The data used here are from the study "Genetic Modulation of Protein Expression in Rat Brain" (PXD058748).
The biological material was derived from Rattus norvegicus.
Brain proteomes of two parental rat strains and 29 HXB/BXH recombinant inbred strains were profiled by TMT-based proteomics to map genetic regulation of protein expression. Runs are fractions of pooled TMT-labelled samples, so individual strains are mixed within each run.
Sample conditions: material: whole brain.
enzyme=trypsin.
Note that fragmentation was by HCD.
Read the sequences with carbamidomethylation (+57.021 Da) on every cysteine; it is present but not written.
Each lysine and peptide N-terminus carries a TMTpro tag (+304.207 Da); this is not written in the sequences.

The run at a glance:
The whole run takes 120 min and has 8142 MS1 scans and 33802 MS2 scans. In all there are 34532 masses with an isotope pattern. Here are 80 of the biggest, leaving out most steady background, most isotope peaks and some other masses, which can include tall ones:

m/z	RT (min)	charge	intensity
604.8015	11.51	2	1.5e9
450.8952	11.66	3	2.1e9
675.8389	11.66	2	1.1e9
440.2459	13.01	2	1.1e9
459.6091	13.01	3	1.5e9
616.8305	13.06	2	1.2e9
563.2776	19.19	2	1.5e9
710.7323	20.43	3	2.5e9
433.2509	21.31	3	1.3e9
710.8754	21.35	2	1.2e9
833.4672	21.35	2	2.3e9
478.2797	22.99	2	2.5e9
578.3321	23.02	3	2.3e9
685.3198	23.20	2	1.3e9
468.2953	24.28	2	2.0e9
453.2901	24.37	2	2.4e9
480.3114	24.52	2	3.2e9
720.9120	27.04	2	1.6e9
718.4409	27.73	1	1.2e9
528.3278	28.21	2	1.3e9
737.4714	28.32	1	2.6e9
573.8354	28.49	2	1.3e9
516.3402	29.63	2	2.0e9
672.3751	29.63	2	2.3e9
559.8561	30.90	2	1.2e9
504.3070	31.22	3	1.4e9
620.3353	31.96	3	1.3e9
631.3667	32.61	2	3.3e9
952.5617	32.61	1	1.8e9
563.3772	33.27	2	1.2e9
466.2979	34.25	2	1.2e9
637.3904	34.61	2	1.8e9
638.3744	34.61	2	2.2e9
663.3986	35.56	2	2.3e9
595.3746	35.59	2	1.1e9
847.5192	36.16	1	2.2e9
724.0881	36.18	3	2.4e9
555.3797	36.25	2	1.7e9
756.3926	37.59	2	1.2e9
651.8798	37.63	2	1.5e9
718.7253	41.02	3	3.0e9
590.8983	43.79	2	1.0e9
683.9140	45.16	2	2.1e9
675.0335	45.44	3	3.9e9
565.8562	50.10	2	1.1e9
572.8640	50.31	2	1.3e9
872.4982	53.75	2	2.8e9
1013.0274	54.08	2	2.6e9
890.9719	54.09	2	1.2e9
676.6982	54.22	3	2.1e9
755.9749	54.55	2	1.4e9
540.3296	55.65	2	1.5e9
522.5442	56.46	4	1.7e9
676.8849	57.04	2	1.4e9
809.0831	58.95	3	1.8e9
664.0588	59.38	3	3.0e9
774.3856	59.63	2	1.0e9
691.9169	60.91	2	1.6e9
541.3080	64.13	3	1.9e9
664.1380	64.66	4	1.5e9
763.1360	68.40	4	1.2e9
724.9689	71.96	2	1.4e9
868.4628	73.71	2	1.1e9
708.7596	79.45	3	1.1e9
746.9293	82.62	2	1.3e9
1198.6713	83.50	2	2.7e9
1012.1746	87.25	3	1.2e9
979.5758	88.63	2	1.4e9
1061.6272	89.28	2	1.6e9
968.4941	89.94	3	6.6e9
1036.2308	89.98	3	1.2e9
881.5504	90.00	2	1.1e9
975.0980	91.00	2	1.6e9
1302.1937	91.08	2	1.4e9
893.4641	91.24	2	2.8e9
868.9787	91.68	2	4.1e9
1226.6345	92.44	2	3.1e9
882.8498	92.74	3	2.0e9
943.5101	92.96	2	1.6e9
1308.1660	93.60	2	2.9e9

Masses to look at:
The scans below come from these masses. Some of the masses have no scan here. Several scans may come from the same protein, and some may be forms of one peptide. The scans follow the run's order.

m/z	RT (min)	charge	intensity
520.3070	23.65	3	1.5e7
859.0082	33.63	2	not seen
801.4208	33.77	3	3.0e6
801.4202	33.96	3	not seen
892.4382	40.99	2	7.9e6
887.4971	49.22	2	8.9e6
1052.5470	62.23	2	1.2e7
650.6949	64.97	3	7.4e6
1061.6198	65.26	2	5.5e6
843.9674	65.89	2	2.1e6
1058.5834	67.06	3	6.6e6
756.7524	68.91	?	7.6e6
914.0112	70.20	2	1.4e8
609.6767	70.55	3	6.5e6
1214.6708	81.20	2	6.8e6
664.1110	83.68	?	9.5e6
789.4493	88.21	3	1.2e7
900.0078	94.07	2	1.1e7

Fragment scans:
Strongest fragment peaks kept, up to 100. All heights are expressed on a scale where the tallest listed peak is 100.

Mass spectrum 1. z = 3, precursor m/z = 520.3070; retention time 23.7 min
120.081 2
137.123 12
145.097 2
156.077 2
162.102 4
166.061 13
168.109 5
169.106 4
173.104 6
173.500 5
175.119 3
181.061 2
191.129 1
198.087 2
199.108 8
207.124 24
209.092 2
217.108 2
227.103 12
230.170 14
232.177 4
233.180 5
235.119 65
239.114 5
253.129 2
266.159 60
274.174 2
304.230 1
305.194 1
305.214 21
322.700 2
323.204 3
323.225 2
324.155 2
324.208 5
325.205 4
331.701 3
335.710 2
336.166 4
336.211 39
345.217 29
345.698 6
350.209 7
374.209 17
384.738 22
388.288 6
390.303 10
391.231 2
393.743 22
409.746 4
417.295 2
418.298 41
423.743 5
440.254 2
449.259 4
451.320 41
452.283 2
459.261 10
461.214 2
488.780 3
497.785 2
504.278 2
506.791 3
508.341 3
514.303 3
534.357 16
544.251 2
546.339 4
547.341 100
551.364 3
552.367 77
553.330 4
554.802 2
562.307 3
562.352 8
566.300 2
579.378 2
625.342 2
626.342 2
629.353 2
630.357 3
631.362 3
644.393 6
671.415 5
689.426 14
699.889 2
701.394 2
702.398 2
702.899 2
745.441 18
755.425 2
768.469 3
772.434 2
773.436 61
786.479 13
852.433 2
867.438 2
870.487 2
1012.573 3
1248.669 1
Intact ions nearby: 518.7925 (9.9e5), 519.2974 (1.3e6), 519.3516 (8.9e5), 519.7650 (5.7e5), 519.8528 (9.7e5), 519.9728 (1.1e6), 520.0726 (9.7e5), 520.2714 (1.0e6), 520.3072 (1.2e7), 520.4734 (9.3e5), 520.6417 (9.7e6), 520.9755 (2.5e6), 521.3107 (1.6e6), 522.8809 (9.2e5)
Marked peaks:
y1 +K	451.320
y2 +T	552.367
y3 +H	689.426
y3²⁺	345.217
y4 +P	786.479
y4²⁺	393.743
y6 +PE	1012.573
y6²⁺	506.791
b1 +L	418.298
b2 +E	547.341
b3 +P	644.393
b4 +E	773.436
b5 +P	870.487
b6²⁺ +H	504.278
b7²⁺ +T	554.802
y2-H2O	534.357
y3-H2O	671.415
y3-H2O²⁺	336.211
y4-H2O	768.469
y4-H2O²⁺	384.738
y5-H2O²⁺	449.259
y6-H2O²⁺	497.785
y7-H2O²⁺	562.307
b4-H2O	755.425
a1	390.303
a4	745.441
prec-H2O³⁺	514.303
internal-EP-CO	199.108
internal-PH-CO	207.124
internal-EP-H2O	209.092
internal-EP	227.103
internal-PH	235.119
internal-HT	239.114
internal-PEP	324.155
internal-PHT	336.166
internal-PEPH	461.214
whole tag	305.214
Proposed peptide: LEPEPHTK
Estimated confidence: very strong
Other possibilities: none close

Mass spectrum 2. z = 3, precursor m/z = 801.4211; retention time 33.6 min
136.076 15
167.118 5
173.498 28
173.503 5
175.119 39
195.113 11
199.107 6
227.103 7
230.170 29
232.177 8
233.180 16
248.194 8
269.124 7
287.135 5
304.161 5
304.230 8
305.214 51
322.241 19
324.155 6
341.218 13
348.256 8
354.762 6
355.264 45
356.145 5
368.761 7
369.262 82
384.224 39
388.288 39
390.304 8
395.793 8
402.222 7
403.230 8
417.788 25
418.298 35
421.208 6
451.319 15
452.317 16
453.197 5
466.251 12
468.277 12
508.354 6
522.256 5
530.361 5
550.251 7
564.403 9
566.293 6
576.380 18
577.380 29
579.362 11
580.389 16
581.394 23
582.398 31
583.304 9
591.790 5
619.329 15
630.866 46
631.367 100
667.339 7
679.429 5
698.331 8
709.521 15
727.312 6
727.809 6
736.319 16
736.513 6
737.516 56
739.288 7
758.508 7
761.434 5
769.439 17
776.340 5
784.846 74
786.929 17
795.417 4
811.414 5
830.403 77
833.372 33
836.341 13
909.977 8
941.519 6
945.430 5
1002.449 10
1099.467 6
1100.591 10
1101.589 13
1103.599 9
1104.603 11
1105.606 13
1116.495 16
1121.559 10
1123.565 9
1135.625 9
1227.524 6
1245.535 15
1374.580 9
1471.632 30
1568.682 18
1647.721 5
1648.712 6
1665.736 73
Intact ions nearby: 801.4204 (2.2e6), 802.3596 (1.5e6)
Marked peaks:
y1 +R	175.119
y2 +E	304.161
y3 +V	403.230
y4 +Y	566.293
y5 +T	667.339
y6 +Y	830.403
y7 +D	945.430
y8 +G	1002.449
y9 +N	1116.495
y10 +E	1245.535
y11 +E	1374.580
y12 +P	1471.632
y12²⁺	736.319
y13 +P	1568.682
y13²⁺	784.846
y14 +P	1665.736
y14²⁺	833.372
b1 +K	737.516
b1²⁺	369.262
b2²⁺ +P	417.788
b5²⁺ +PPE	579.362
b9²⁺	786.929
y2-NH3	287.135
y9-NH3	1099.467
y10-H2O	1227.524
y12-H2O²⁺	727.312
y12-NH3²⁺	727.809
y13-NH3²⁺	776.340
y14-H2O	1647.721
y14-NH3	1648.712
b11-H2O²⁺	909.977
a1	709.521
prec-H2O³⁺	795.417
internal-PP-CO	167.118
internal-PP	195.113
internal-PE-CO	199.107
internal-PE	227.103
internal-PPE	324.155
internal-PEE	356.145
internal-PPPE	421.208
internal-PPEE	453.197
internal-PPPEE	550.251
Y immonium	136.076
whole tag	305.214
Proposed peptide: KPPPEENGDYTYVER
Estimated confidence: very strong
Other possibilities: none close

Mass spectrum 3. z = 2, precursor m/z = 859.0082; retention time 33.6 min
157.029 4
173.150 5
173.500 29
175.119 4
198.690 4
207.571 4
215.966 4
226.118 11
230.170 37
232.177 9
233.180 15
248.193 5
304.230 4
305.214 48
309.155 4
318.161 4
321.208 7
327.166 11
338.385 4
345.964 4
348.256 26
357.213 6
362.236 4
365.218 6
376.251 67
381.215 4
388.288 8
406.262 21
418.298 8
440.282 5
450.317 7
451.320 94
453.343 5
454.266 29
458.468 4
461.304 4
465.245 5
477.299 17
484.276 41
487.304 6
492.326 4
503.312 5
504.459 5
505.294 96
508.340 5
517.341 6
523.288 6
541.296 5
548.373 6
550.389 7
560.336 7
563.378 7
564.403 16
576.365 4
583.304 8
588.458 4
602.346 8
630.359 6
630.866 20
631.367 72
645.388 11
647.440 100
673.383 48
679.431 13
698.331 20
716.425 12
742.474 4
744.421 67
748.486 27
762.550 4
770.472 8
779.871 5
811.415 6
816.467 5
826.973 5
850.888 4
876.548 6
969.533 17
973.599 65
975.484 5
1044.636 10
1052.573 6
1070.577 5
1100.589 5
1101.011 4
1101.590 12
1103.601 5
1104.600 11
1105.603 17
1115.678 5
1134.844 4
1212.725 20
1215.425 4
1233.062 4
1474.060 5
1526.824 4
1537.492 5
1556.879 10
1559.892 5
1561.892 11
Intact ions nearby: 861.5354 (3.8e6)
Marked peaks:
y1 +K	451.320
y2 +V	550.389
y3 +P	647.440
y4 +T	748.486
y5 +Q	876.548
y6 +P	973.599
y6²⁺	487.304
y7 +A	1044.636
y8 +A	1115.678
y9 +P	1212.725
b1 +A	376.251
b2 +E	505.294
b3 +P	602.346
b4 +A	673.383
b5 +A	744.421
b7 +PQ	969.533
b8 +T	1070.577
b8-H2O	1052.573
a1	348.256
a2	477.299
a4	645.388
a5	716.425
internal-PQ	226.118
internal-PQT-H2O	309.155
internal-PQT	327.166
internal-PAAPQ	465.245
internal-PQTPV	523.288
whole tag	305.214
Proposed peptide: AEPAAPQTPVK
Estimated confidence: very strong
Other possibilities: none close

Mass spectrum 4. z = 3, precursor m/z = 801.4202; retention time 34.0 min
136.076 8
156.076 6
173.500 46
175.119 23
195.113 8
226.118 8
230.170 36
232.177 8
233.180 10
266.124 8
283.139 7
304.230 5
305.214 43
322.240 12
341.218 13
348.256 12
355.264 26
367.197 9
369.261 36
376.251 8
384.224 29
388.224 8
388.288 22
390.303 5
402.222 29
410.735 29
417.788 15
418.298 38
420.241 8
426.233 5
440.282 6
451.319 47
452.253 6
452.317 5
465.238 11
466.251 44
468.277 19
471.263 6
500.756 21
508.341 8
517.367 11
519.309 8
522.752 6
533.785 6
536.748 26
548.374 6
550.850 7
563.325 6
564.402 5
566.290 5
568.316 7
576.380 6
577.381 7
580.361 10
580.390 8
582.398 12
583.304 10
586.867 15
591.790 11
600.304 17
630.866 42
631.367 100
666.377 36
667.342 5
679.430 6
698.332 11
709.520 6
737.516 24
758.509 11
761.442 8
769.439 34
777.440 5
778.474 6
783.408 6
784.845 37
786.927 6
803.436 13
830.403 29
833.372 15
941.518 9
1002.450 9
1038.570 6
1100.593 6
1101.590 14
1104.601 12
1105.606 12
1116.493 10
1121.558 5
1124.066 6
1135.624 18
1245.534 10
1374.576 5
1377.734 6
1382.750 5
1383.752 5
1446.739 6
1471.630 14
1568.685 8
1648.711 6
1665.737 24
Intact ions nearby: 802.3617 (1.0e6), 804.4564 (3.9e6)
Same precursor as scan 2 and at about the same time. Shared peaks include scan 2's y9, y10, y11, y12, y13, y13²⁺, y14 and y14²⁺.
Marked peaks:
y1 +R	175.119
y4 +YVE	566.290
y5 +T	667.342
y6 +Y	830.403
y8 +GD	1002.450
y9 +N	1116.493
y10 +E	1245.534
y11 +E	1374.576
y12 +P	1471.630
y13 +P	1568.685
y13²⁺	784.845
y14 +P	1665.737
y14²⁺	833.372
b1 +K	737.516
b1²⁺	369.261
b2²⁺ +P	417.788
b9²⁺	786.927
y14-NH3	1648.711
a1	709.520
Y immonium	136.076
whole tag	305.214
Proposed peptide: KPPPEENGDYTYVER
Estimated confidence: very strong
Other possibilities: none close

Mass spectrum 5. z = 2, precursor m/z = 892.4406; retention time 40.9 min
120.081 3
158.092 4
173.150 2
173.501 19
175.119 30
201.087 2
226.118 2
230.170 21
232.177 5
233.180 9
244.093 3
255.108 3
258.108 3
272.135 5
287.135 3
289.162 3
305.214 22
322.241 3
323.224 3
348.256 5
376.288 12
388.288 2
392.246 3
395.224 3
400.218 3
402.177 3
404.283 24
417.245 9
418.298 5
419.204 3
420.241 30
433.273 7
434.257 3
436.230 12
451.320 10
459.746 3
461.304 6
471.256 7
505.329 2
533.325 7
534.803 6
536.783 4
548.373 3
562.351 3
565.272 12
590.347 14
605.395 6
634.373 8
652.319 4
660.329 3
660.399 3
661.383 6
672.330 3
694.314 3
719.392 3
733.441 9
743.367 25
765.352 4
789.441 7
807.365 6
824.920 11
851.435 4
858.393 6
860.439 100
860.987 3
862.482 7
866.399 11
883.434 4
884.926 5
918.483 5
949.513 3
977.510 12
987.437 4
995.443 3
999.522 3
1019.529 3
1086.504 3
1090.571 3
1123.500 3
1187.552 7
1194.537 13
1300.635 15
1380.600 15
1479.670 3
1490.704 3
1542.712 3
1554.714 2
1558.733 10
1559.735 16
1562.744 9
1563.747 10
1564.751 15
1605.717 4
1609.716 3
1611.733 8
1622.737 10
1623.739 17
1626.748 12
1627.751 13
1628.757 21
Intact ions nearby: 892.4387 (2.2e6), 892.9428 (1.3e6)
Marked peaks:
y1 +R	175.119
y2 +N	289.162
y3 +F	436.230
y4 +E	565.272
y5 +E	694.314
y6 +A	765.352
y7 +T	866.399
y8 +E	995.443
y9 +Q	1123.500
y10 +A	1194.537
y12 +GE	1380.600
b1 +V	404.283
b2 +G	461.304
b3 +E	590.347
b4 +A	661.383
b5 +Q	789.441
b6 +E	918.483
b7 +T	1019.529
b8 +A	1090.571
y1-NH3	158.092
y2-NH3	272.135
y3-NH3	419.204
a1	376.288
a3	562.351
prec-H2O²⁺	883.434
internal-GEA	258.108
F immonium	120.081
whole tag	305.214
Proposed peptide: VGEAQETAEEFNR
Estimated confidence: very strong
Other possibilities: none close

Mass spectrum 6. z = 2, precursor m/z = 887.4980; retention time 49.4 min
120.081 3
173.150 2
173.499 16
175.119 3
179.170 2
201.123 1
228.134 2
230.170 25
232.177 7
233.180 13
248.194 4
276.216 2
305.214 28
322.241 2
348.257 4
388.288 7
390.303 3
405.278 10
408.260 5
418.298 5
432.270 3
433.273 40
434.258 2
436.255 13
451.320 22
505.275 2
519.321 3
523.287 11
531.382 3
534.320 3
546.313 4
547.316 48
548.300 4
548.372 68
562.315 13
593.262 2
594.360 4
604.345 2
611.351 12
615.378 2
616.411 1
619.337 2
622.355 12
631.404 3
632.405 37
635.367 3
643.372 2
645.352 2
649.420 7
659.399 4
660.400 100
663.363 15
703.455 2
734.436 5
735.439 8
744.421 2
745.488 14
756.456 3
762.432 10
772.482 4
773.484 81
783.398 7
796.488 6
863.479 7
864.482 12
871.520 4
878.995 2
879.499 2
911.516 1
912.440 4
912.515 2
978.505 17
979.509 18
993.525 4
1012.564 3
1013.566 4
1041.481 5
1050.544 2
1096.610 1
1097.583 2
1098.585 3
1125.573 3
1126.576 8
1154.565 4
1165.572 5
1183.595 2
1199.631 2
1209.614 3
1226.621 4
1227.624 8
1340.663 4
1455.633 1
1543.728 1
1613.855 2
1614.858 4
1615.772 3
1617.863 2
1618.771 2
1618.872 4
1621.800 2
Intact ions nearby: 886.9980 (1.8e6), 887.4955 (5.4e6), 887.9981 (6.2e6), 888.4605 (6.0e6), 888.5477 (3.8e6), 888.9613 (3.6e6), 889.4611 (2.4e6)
Marked peaks:
y1 +K	451.320
y2 +P	548.372
y3 +T	649.420
y4 +F	796.488
y5 +D	911.516
y6 +T	1012.564
b1 +Q	433.273
b2 +E	562.315
b3 +T	663.363
b4 +V	762.432
b5 +T	863.479
b6 +D	978.505
b7 +F	1125.573
b8 +T	1226.621
y3-H2O	631.404
y7-H2O²⁺	547.316
b3-H2O	645.352
b4-H2O	744.421
a1	405.278
a2	534.320
a3	635.367
a4	734.436
a7	1097.583
F immonium	120.081
whole tag	305.214
b6+i	979.509
Proposed peptide: QETVTDFTPK
Estimated confidence: very strong
Other possibilities: none close
Likely also present: MSVIEEGDCK, charge 2, m/z 888.46; its peaks: b2 523.287, y2 611.351, b3 622.355, b4 735.439, y4 783.398, b5 864.482, y5 912.440, b6 993.525, y6 1041.481, b7 1050.544, y7 1154.565, b8 1165.572, y9 1340.663

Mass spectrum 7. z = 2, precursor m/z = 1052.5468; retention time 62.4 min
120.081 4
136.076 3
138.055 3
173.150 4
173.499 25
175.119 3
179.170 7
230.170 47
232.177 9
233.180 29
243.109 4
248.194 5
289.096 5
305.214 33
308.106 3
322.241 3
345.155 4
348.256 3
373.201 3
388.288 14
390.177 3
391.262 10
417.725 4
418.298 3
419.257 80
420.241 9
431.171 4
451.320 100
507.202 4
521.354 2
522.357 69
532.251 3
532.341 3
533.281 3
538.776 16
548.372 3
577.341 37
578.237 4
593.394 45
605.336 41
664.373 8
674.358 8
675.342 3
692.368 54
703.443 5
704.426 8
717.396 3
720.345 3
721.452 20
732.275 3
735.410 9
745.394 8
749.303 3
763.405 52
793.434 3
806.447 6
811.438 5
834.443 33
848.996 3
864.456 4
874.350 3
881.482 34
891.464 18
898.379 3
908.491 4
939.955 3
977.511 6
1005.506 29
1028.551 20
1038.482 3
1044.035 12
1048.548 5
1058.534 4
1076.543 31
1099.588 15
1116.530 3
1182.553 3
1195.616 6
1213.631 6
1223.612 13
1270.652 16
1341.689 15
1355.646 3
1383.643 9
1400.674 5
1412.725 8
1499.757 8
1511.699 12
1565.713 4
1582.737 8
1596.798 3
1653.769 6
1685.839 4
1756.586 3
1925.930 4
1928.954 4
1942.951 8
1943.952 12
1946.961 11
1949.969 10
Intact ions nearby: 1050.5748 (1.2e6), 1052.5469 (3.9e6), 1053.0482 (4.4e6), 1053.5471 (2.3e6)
Marked peaks:
y1 +K	451.320
y2 +A	522.357
y3 +A	593.394
y4 +Q	721.452
y5 +C	881.482
y6 +F	1028.551
y7 +A	1099.588
y8 +N	1213.631
y9 +G	1270.652
y10 +A	1341.689
y11 +A	1412.725
y12 +S	1499.757
y13 +W	1685.839
b1 +N	419.257
b2 +W	605.336
b3 +S	692.368
b4 +A	763.405
b5 +A	834.443
b6 +G	891.464
b7 +N	1005.506
b8 +A	1076.543
b9 +F	1223.612
b10 +C	1383.643
b11 +Q	1511.699
b12 +A	1582.737
b13 +A	1653.769
y4-H2O	703.443
y4-NH3	704.426
y5-NH3	864.456
b3-H2O	674.358
b3-NH3	675.342
b4-H2O	745.394
b8-H2O	1058.534
b12-NH3	1565.713
a1	391.262
a2	577.341
a3	664.373
a4	735.410
a5	806.447
a7	977.511
a8	1048.548
a9	1195.616
a10	1355.646
prec-NH3²⁺	1044.035
internal-AGN	243.109
internal-CQ	289.096
internal-FC	308.106
internal-WSA	345.155
internal-GNAF	390.177
internal-CQAA	431.171
internal-AFCQ	507.202
F immonium	120.081
whole tag	305.214
Proposed peptide: NWSAAGNAFCQAAK
Estimated confidence: very strong
Other possibilities: none close

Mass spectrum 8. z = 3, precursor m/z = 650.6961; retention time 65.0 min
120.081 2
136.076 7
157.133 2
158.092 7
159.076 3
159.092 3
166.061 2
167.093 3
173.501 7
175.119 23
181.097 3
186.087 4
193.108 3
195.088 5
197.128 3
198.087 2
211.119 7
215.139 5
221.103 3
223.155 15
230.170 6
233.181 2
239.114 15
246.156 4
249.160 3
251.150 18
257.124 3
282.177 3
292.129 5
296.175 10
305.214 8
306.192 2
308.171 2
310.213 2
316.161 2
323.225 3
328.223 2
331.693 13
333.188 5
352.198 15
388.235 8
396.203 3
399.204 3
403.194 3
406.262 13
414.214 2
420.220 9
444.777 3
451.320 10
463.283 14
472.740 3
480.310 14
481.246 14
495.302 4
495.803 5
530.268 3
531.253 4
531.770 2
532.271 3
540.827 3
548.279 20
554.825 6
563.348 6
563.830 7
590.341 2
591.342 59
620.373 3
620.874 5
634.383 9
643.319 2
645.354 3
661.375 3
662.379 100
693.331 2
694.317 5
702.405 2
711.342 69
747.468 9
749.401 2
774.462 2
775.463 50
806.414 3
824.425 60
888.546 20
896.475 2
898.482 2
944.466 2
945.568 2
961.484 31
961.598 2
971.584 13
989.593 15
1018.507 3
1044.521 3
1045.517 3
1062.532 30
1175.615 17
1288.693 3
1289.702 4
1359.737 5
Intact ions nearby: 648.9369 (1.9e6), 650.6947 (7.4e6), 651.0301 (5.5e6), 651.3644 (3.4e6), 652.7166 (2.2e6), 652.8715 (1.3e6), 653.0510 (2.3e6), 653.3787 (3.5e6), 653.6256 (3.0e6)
Marked peaks:
y1 +R	175.119
y2 +A	246.156
y3 +S	333.188
y4 +S	420.220
y5 +Q	548.279
y6 +Y	711.342
y7 +L	824.425
y8 +H	961.484
y8²⁺	481.246
y9 +T	1062.532
y9²⁺	531.770
y10 +L	1175.615
y11 +L	1288.693
y12 +A	1359.737
b1 +T	406.262
b2 +G	463.283
b3 +Q	591.342
b4 +A	662.379
b5 +L	775.463
b6 +L	888.546
b7 +T	989.593
b8²⁺ +H	563.830
b9²⁺ +L	620.373
y1-NH3	158.092
y3-NH3	316.161
y4-NH3	403.194
y5-H2O	530.268
y5-NH3	531.253
y6-H2O	693.331
y6-NH3	694.317
y7-H2O	806.414
y8-NH3	944.466
y9-H2O	1044.521
b4-NH3	645.354
b7-H2O	971.584
b8-H2O²⁺	554.825
a3	563.348
a4	634.383
a5	747.468
a7	961.598
internal-SA	159.076
internal-GQ	186.087
internal-LT-H2O	197.128
internal-TH-CO	211.119
internal-LT	215.139
internal-TH-H2O	221.103
internal-HL-CO	223.155
internal-TH	239.114
internal-HL	251.150
internal-GQA	257.124
internal-YQ	292.129
internal-LLT-H2O	310.213
internal-LLT	328.223
internal-LTH	352.198
internal-HLY	414.214
Y immonium	136.076
whole tag	305.214
y9-H2O+i	1045.517
y11+i	1289.702
Proposed peptide: TGQALLTHLYQSSAR
Estimated confidence: very strong
Other possibilities: none close

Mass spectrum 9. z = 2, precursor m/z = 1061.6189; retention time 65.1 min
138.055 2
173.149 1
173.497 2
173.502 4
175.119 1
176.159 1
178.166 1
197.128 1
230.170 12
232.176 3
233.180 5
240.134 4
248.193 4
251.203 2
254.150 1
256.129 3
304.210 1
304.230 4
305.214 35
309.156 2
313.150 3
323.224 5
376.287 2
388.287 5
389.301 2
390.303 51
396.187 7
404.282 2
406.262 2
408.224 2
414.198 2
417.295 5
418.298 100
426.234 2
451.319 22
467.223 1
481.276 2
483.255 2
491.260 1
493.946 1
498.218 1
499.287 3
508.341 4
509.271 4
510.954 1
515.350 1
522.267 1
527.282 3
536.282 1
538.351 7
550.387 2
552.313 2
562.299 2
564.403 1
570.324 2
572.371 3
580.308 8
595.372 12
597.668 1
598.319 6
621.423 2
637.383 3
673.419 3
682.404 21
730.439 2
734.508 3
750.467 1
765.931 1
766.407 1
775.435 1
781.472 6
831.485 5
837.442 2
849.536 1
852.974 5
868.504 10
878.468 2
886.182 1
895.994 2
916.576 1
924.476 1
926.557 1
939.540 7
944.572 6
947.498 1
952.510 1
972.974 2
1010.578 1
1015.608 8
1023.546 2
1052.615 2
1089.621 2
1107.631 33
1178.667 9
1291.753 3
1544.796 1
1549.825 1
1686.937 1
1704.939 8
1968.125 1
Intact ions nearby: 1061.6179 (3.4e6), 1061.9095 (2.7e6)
Marked peaks:
y1 +K	451.319
y2 +S	538.351
y3 +G	595.372
y4 +S	682.404
y5 +V	781.472
y6 +S	868.504
y7 +A	939.540
y8 +A	1010.578
y9 +P	1107.631
y10 +A	1178.667
y11 +L	1291.753
y16	1704.939
y16²⁺	852.974
b1 +I	418.298
b2 +P	515.350
b3 +G	572.371
b4 +T	673.419
b5 +G	730.439
b6 +T	831.485
b7 +L	944.572
b8 +A	1015.608
y9-H2O	1089.621
y16-H2O	1686.937
b7-H2O	926.557
a1	390.303
a7	916.576
prec-H2O²⁺	1052.615
internal-APA	240.134
internal-PGT	256.129
internal-PGTG	313.150
internal-PGTGT	414.198
internal-PAASV	426.234
internal-PGTGTL	527.282
whole tag	305.214
Proposed peptide: IPGTGTLAPAASVSGSK
Estimated confidence: very strong
Other possibilities: none close

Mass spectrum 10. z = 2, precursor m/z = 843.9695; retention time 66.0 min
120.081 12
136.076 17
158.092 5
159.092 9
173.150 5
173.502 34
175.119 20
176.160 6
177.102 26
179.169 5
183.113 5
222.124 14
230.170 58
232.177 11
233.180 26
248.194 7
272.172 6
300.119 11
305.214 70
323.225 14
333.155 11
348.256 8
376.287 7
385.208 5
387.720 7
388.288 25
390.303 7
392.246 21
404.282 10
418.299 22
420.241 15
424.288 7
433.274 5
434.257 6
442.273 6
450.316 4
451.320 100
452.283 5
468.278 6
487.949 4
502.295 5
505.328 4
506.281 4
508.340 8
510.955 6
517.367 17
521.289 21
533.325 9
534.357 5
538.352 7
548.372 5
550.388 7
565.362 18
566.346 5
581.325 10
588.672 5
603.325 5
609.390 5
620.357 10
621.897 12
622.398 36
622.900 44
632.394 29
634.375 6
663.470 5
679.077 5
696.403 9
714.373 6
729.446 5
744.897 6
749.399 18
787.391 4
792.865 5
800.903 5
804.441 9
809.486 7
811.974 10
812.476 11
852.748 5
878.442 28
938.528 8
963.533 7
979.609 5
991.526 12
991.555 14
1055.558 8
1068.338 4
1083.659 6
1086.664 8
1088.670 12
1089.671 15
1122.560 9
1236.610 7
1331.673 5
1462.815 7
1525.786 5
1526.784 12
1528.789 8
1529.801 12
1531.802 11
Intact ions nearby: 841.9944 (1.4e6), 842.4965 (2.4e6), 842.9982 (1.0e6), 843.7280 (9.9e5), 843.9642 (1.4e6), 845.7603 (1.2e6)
Marked peaks:
y1 +K	451.320
y2 +N	565.362
y3 +M	696.403
y4 +L	809.486
y5 +E	938.528
b1 +S	392.246
b2 +E	521.289
b3 +V	620.357
b4 +E	749.399
b5 +E	878.442
b6 +L	991.526
b7 +M	1122.560
b8 +N	1236.610
a6	963.533
whole tag	305.214
Proposed peptide: SEVEELMNK
Estimated confidence: strong
Other possibilities: none close

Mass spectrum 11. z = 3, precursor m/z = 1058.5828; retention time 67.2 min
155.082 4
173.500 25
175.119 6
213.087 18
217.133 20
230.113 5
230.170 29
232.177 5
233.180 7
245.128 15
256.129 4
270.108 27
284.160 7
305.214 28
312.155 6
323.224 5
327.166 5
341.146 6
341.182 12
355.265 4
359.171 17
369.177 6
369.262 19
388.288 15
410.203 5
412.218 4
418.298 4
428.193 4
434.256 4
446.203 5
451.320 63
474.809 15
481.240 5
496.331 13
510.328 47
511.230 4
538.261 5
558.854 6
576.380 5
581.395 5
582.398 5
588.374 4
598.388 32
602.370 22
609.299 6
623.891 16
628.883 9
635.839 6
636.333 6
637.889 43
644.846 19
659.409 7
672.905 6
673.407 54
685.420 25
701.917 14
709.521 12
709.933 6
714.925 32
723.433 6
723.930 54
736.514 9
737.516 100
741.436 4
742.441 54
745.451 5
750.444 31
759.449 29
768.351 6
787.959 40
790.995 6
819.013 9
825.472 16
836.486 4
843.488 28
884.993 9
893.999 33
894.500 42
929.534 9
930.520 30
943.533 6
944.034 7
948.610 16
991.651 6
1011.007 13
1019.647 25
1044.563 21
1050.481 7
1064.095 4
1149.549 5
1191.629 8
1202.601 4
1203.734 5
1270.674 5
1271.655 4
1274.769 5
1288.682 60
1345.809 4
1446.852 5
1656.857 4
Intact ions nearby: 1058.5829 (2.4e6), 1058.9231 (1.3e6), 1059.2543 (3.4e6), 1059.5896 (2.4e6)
Marked peaks:
y1 +K	451.320
y2 +F	598.388
y3 +S	685.420
y4 +G	742.441
y5 +T	843.488
y6 +S	930.520
y7 +N	1044.563
y8 +F	1191.629
y9 +P	1288.682
y9²⁺	644.846
y13	1656.857
b1 +K	737.516
b1²⁺	369.262
b3 +PN	948.610
b3²⁺	474.809
b4 +A	1019.647
b4²⁺	510.328
b5²⁺ +P	558.854
b6 +S	1203.734
b6²⁺	602.370
b7 +A	1274.769
b7²⁺	637.889
b8 +A	1345.809
b8²⁺	673.407
b9 +T	1446.852
b9²⁺	723.930
b10²⁺ +A	759.449
b11²⁺ +G	787.959
b12²⁺ +P	836.486
b13²⁺ +D	893.999
b14²⁺ +V	943.533
y5-H2O	825.472
y9-H2O	1270.674
y9-NH3	1271.655
y9-H2O²⁺	635.839
y9-NH3²⁺	636.333
b7-H2O²⁺	628.883
b9-H2O²⁺	714.925
b10-H2O²⁺	750.444
b13-H2O²⁺	884.993
a1	709.521
a4	991.651
internal-GP	155.082
internal-PD	213.087
internal-PF-CO	217.133
internal-SAA	230.113
internal-PF	245.128
internal-APS	256.129
internal-GPD	270.108
internal-PDV	312.155
internal-APSA	327.166
internal-AGPD	341.146
internal-PFN	359.171
internal-GPDV	369.177
internal-PFNS	446.203
internal-PNAPSA	538.261
whole tag	305.214
b13²⁺+i	894.500
b14²⁺+i	944.034
Proposed peptide: KPNAPSAATAGPDVPFNSTGSFK
Estimated confidence: very strong
Other possibilities: none close

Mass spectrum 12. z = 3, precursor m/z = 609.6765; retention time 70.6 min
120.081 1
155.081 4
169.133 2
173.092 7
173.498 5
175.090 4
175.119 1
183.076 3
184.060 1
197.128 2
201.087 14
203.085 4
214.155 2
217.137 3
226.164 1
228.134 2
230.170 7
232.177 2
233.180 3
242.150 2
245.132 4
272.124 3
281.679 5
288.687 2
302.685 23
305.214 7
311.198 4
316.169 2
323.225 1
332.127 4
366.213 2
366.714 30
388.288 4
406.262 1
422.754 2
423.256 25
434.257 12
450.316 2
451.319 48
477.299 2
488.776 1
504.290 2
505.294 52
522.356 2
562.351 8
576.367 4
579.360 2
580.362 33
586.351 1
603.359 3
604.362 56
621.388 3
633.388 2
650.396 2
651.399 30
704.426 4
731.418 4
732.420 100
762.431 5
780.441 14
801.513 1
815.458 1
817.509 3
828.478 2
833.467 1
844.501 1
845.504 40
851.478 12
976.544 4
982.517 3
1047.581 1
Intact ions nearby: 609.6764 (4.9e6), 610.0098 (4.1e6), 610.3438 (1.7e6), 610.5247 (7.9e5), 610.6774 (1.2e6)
Marked peaks:
y1 +K	451.319
y1²⁺	226.164
y2 +E	580.362
y3 +A	651.399
y4 +E	780.441
y5 +A	851.478
y6 +M	982.517
b1 +E	434.257
b2 +A	505.294
b3 +V	604.362
b4 +Q	732.420
b5 +L	845.504
b6 +M	976.544
b7 +A	1047.581
y2-H2O	562.351
y2-H2O²⁺	281.679
y3-H2O	633.388
y4-H2O	762.431
y5-H2O	833.467
b3-H2O	586.351
b5-NH3	828.478
a1	406.262
a2	477.299
a3	576.367
a4	704.426
a5	817.509
internal-AE-CO	173.092
internal-MA-CO	175.090
internal-AE-H2O	183.076
internal-AE	201.087
internal-MA	203.085
internal-QL-CO	214.155
internal-LM-CO	217.137
internal-VQ	228.134
internal-QL	242.150
internal-LM	245.132
internal-AEA	272.124
internal-LMA	316.169
internal-MAE	332.127
whole tag	305.214
Proposed peptide: EAVQLMAEAEK
Estimated confidence: very strong
Other possibilities: none close

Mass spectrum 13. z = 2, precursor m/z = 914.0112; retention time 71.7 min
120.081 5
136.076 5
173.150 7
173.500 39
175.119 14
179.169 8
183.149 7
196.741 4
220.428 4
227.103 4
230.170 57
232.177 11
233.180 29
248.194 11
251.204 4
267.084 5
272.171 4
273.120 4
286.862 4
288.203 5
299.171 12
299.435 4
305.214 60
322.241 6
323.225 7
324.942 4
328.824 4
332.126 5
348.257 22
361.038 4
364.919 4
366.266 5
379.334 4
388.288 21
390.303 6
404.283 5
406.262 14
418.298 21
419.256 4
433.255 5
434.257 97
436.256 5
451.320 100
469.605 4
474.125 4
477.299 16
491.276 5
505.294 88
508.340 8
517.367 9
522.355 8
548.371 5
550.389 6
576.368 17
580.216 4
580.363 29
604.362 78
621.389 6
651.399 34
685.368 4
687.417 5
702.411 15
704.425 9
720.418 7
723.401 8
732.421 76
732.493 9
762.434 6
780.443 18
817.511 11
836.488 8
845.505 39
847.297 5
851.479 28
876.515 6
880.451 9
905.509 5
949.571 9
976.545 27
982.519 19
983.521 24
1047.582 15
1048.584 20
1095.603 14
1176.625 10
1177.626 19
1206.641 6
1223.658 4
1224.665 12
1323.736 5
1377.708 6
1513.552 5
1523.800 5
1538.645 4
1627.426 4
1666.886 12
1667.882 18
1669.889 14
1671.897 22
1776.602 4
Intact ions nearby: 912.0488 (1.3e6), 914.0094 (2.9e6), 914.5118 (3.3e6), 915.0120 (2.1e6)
Same neutral mass as scan 12, in a different charge state. Recurring here: scan 12's b6, b7, y1, y2, y3, y4, y5 and y6.
Marked peaks:
y1 +K	451.320
y2 +E	580.363
y3 +A	651.399
y4 +E	780.443
y5 +A	851.479
y6 +M	982.519
y7 +L	1095.603
y8 +Q	1223.658
b1 +E	434.257
b2 +A	505.294
b3 +V	604.362
b4 +Q	732.421
b5 +L	845.505
b6 +M	976.545
b7 +A	1047.582
b8 +E	1176.625
y4-H2O	762.434
y8-NH3	1206.641
a1	406.262
a2	477.299
a3	576.368
a4	704.425
a5	817.511
internal-AVQ	299.171
internal-MAE	332.126
whole tag	305.214
Proposed peptide: EAVQLMAEAEK
Estimated confidence: very strong
Other possibilities: none close

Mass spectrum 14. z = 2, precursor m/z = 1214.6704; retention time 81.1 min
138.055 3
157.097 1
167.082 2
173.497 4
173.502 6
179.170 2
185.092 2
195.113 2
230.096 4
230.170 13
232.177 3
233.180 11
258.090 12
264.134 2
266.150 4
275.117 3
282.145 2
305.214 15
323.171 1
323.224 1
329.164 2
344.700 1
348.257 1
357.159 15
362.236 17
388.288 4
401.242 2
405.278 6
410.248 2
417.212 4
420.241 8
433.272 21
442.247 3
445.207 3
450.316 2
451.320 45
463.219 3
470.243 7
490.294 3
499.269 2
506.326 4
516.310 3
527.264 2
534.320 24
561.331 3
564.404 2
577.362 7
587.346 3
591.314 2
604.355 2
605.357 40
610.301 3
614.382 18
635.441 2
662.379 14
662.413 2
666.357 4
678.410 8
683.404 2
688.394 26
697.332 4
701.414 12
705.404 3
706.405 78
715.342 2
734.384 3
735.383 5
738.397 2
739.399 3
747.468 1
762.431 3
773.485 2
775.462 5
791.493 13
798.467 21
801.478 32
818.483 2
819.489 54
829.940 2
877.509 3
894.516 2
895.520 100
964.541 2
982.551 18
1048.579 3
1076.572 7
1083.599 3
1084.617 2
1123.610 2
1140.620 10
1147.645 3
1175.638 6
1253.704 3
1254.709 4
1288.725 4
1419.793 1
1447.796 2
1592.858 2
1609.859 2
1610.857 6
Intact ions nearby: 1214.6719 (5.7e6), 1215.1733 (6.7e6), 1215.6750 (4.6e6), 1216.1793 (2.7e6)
Marked peaks:
y1 +K	451.320
y2 +Y	614.382
y3 +S	701.414
y4 +P	798.467
y5 +P	895.520
y6 +S	982.551
y7 +T	1083.599
y8 +G	1140.620
y9 +L	1253.704
y12 +PCV	1609.859
b1 +G	362.236
b2 +A	433.272
b3 +T	534.320
b4 +A	605.357
b5 +T	706.405
b6 +L	819.489
b8 +PC	1076.572
b9 +V	1175.638
b10 +L	1288.725
y3-H2O	683.404
y5-H2O	877.509
y6-H2O	964.541
b3-H2O	516.310
b4-H2O	587.346
b5-H2O	688.394
b6-H2O	801.478
a2	405.278
a3	506.326
a4	577.362
a5	678.410
a6	791.493
a8	1048.579
a9	1147.645
internal-SP-CO	157.097
internal-SP-H2O	167.082
internal-SP	185.092
internal-PP	195.113
internal-PC-CO	230.096
internal-PC	258.090
internal-SPP-H2O	264.134
internal-SPP	282.145
internal-PCV	357.159
internal-PPSY	445.207
internal-LPCV	470.243
internal-PCVLG	527.264
whole tag	305.214
y9+i	1254.709
Proposed peptide: GATATLPCVLGTSPPSYK
Estimated confidence: very strong
Other possibilities: none close

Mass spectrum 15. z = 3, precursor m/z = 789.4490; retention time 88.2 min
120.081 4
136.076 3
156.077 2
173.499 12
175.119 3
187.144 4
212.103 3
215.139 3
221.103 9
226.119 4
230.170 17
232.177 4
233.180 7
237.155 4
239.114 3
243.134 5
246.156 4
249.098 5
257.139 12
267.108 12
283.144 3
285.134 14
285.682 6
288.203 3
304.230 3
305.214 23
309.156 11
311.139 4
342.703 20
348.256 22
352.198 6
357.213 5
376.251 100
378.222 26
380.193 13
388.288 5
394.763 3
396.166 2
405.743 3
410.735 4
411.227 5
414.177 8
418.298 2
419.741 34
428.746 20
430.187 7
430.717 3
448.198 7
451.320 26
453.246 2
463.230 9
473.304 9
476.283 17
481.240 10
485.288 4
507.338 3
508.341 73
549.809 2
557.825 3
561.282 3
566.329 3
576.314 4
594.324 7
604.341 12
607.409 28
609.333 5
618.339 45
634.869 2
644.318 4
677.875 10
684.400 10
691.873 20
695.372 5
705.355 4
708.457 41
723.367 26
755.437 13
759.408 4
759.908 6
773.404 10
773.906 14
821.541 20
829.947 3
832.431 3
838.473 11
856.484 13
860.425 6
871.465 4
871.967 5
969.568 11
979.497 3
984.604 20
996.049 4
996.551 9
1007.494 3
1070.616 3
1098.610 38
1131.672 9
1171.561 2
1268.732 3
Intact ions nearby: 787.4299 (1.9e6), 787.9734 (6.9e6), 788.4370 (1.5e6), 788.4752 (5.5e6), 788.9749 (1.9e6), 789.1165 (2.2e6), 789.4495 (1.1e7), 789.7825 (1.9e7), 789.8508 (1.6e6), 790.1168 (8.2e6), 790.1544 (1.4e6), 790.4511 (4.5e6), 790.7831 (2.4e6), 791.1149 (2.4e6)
Marked peaks:
y1 +K	451.320
y2 +G	508.341
y3 +V	607.409
y4 +T	708.457
y5 +L	821.541
y6 +Y	984.604
y7 +F	1131.672
y8 +H	1268.732
y8²⁺	634.869
y15²⁺	996.049
b1 +A	376.251
b2 +P	473.304
b4 +PN	684.400
b5 +A	755.437
b6 +T	856.484
b7 +L	969.568
b8 +E	1098.610
b9²⁺ +H	618.339
b10²⁺ +F	691.873
b11²⁺ +Y	773.404
b12²⁺ +L	829.947
y7-NH3²⁺	557.825
b6-H2O	838.473
b9-H2O²⁺	609.333
b13-H2O²⁺	871.465
a1	348.256
a8	1070.616
internal-TL-CO	187.144
internal-PN	212.103
internal-TL	215.139
internal-EH-CO	239.114
internal-LE	243.134
internal-EH-H2O	249.098
internal-HF-CO	257.139
internal-EH	267.108
internal-FY-CO	283.144
internal-HF	285.134
internal-PPN	309.156
internal-FY	311.139
internal-LEH	380.193
internal-EHF-H2O	396.166
internal-EHF	414.177
internal-HFY	448.198
internal-TLEH	481.240
internal-HFYL	561.282
internal-PPNATL	594.324
F immonium	120.081
Y immonium	136.076
whole tag	305.214
b11²⁺+i	773.906
b13-H2O²⁺+i	871.967
y15²⁺+i	996.551
Proposed peptide: APPNATLEHFYLTVGK
Estimated confidence: very strong
Other possibilities: none close

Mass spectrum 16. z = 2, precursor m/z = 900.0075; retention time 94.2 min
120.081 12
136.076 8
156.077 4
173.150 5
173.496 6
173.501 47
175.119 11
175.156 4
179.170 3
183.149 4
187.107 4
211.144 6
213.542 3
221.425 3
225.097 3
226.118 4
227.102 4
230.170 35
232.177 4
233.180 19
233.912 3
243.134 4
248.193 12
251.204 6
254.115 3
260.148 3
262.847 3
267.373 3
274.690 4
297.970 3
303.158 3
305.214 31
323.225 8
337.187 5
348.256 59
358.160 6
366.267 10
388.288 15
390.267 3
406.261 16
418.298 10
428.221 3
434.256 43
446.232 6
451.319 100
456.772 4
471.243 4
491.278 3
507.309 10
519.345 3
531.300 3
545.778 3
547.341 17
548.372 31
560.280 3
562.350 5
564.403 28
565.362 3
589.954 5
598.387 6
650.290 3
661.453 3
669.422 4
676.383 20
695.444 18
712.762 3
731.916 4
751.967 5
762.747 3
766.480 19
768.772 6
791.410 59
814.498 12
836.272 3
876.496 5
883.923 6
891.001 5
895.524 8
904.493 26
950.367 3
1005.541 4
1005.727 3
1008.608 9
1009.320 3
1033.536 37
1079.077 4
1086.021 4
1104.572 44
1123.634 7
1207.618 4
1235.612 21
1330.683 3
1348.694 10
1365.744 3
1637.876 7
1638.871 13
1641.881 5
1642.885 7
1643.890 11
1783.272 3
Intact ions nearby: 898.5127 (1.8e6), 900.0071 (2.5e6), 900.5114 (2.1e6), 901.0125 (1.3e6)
Marked peaks:
y1 +K	451.319
y2 +I	564.403
y3 +M	695.444
y4 +A	766.480
y5 +E	895.524
y6 +L	1008.608
y7 +D	1123.634
b1 +E	434.256
b2 +L	547.341
b3 +E	676.383
b4 +D	791.410
b5 +L	904.493
b6 +E	1033.536
b7 +A	1104.572
b8 +M	1235.612
b9 +I	1348.694
b9-H2O	1330.683
a1	406.261
a2	519.345
a5	876.496
a6	1005.541
a8	1207.618
prec-H2O²⁺	891.001
internal-LE	243.134
internal-LED	358.160
internal-LEDL	471.243
whole tag	305.214
Proposed peptide: ELEDLEAMIK
Estimated confidence: very strong
Other possibilities: none close

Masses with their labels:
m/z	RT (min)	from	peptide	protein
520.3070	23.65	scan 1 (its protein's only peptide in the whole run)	LEPEPHTK	Stx18 (rests on one peptide)
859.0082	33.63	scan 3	AEPAAPQTPVK	Myl6bl1
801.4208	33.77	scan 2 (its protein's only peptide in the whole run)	KPPPEENGDYTYVER	Alkbh3 (rests on one peptide)
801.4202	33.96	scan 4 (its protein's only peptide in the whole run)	KPPPEENGDYTYVER	Alkbh3 (rests on one peptide)
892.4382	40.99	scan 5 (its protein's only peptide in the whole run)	VGEAQETAEEFNR	Ccndbp1 (rests on one peptide)
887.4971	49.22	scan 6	QETVTDFTPK	Prpf40a
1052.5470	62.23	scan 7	NWSAAGNAFCQAAK	Napb
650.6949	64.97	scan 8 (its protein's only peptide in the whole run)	TGQALLTHLYQSSAR	Elavl3 (rests on one peptide)
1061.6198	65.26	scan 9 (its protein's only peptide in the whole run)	IPGTGTLAPAASVSGSK	Rtn2 (rests on one peptide)
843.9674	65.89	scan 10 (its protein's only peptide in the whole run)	SEVEELMNK	Arhgap10 (rests on one peptide)
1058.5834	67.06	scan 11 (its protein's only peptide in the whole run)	KPNAPSAATAGPDVPFNSTGSFK	Ston2 (rests on one peptide)
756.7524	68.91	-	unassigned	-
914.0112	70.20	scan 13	EAVQLMAEAEK	Napb
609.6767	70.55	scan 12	EAVQLMAEAEK	Napb
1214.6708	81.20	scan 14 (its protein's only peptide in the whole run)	GATATLPCVLGTSPPSYK	Hapln2 (rests on one peptide)
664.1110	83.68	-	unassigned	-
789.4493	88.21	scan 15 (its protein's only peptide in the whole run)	APPNATLEHFYLTVGK	Cers2 (rests on one peptide)
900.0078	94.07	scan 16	ELEDLEAMIK	Prpf40a

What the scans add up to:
- Scans 6 and 16: 2 peptides of Pre-mRNA processing factor 40 homolog A (Prpf40a, A0A8I5ZVY5). These scans cover residues 291-300 and 421-430 of its 1016 residues.
- Scans 7, 12 and 13: 2 peptides of Beta-soluble NSF attachment protein (Napb, P85969). These scans cover residues 9-19 and 57-70 of its 297 residues.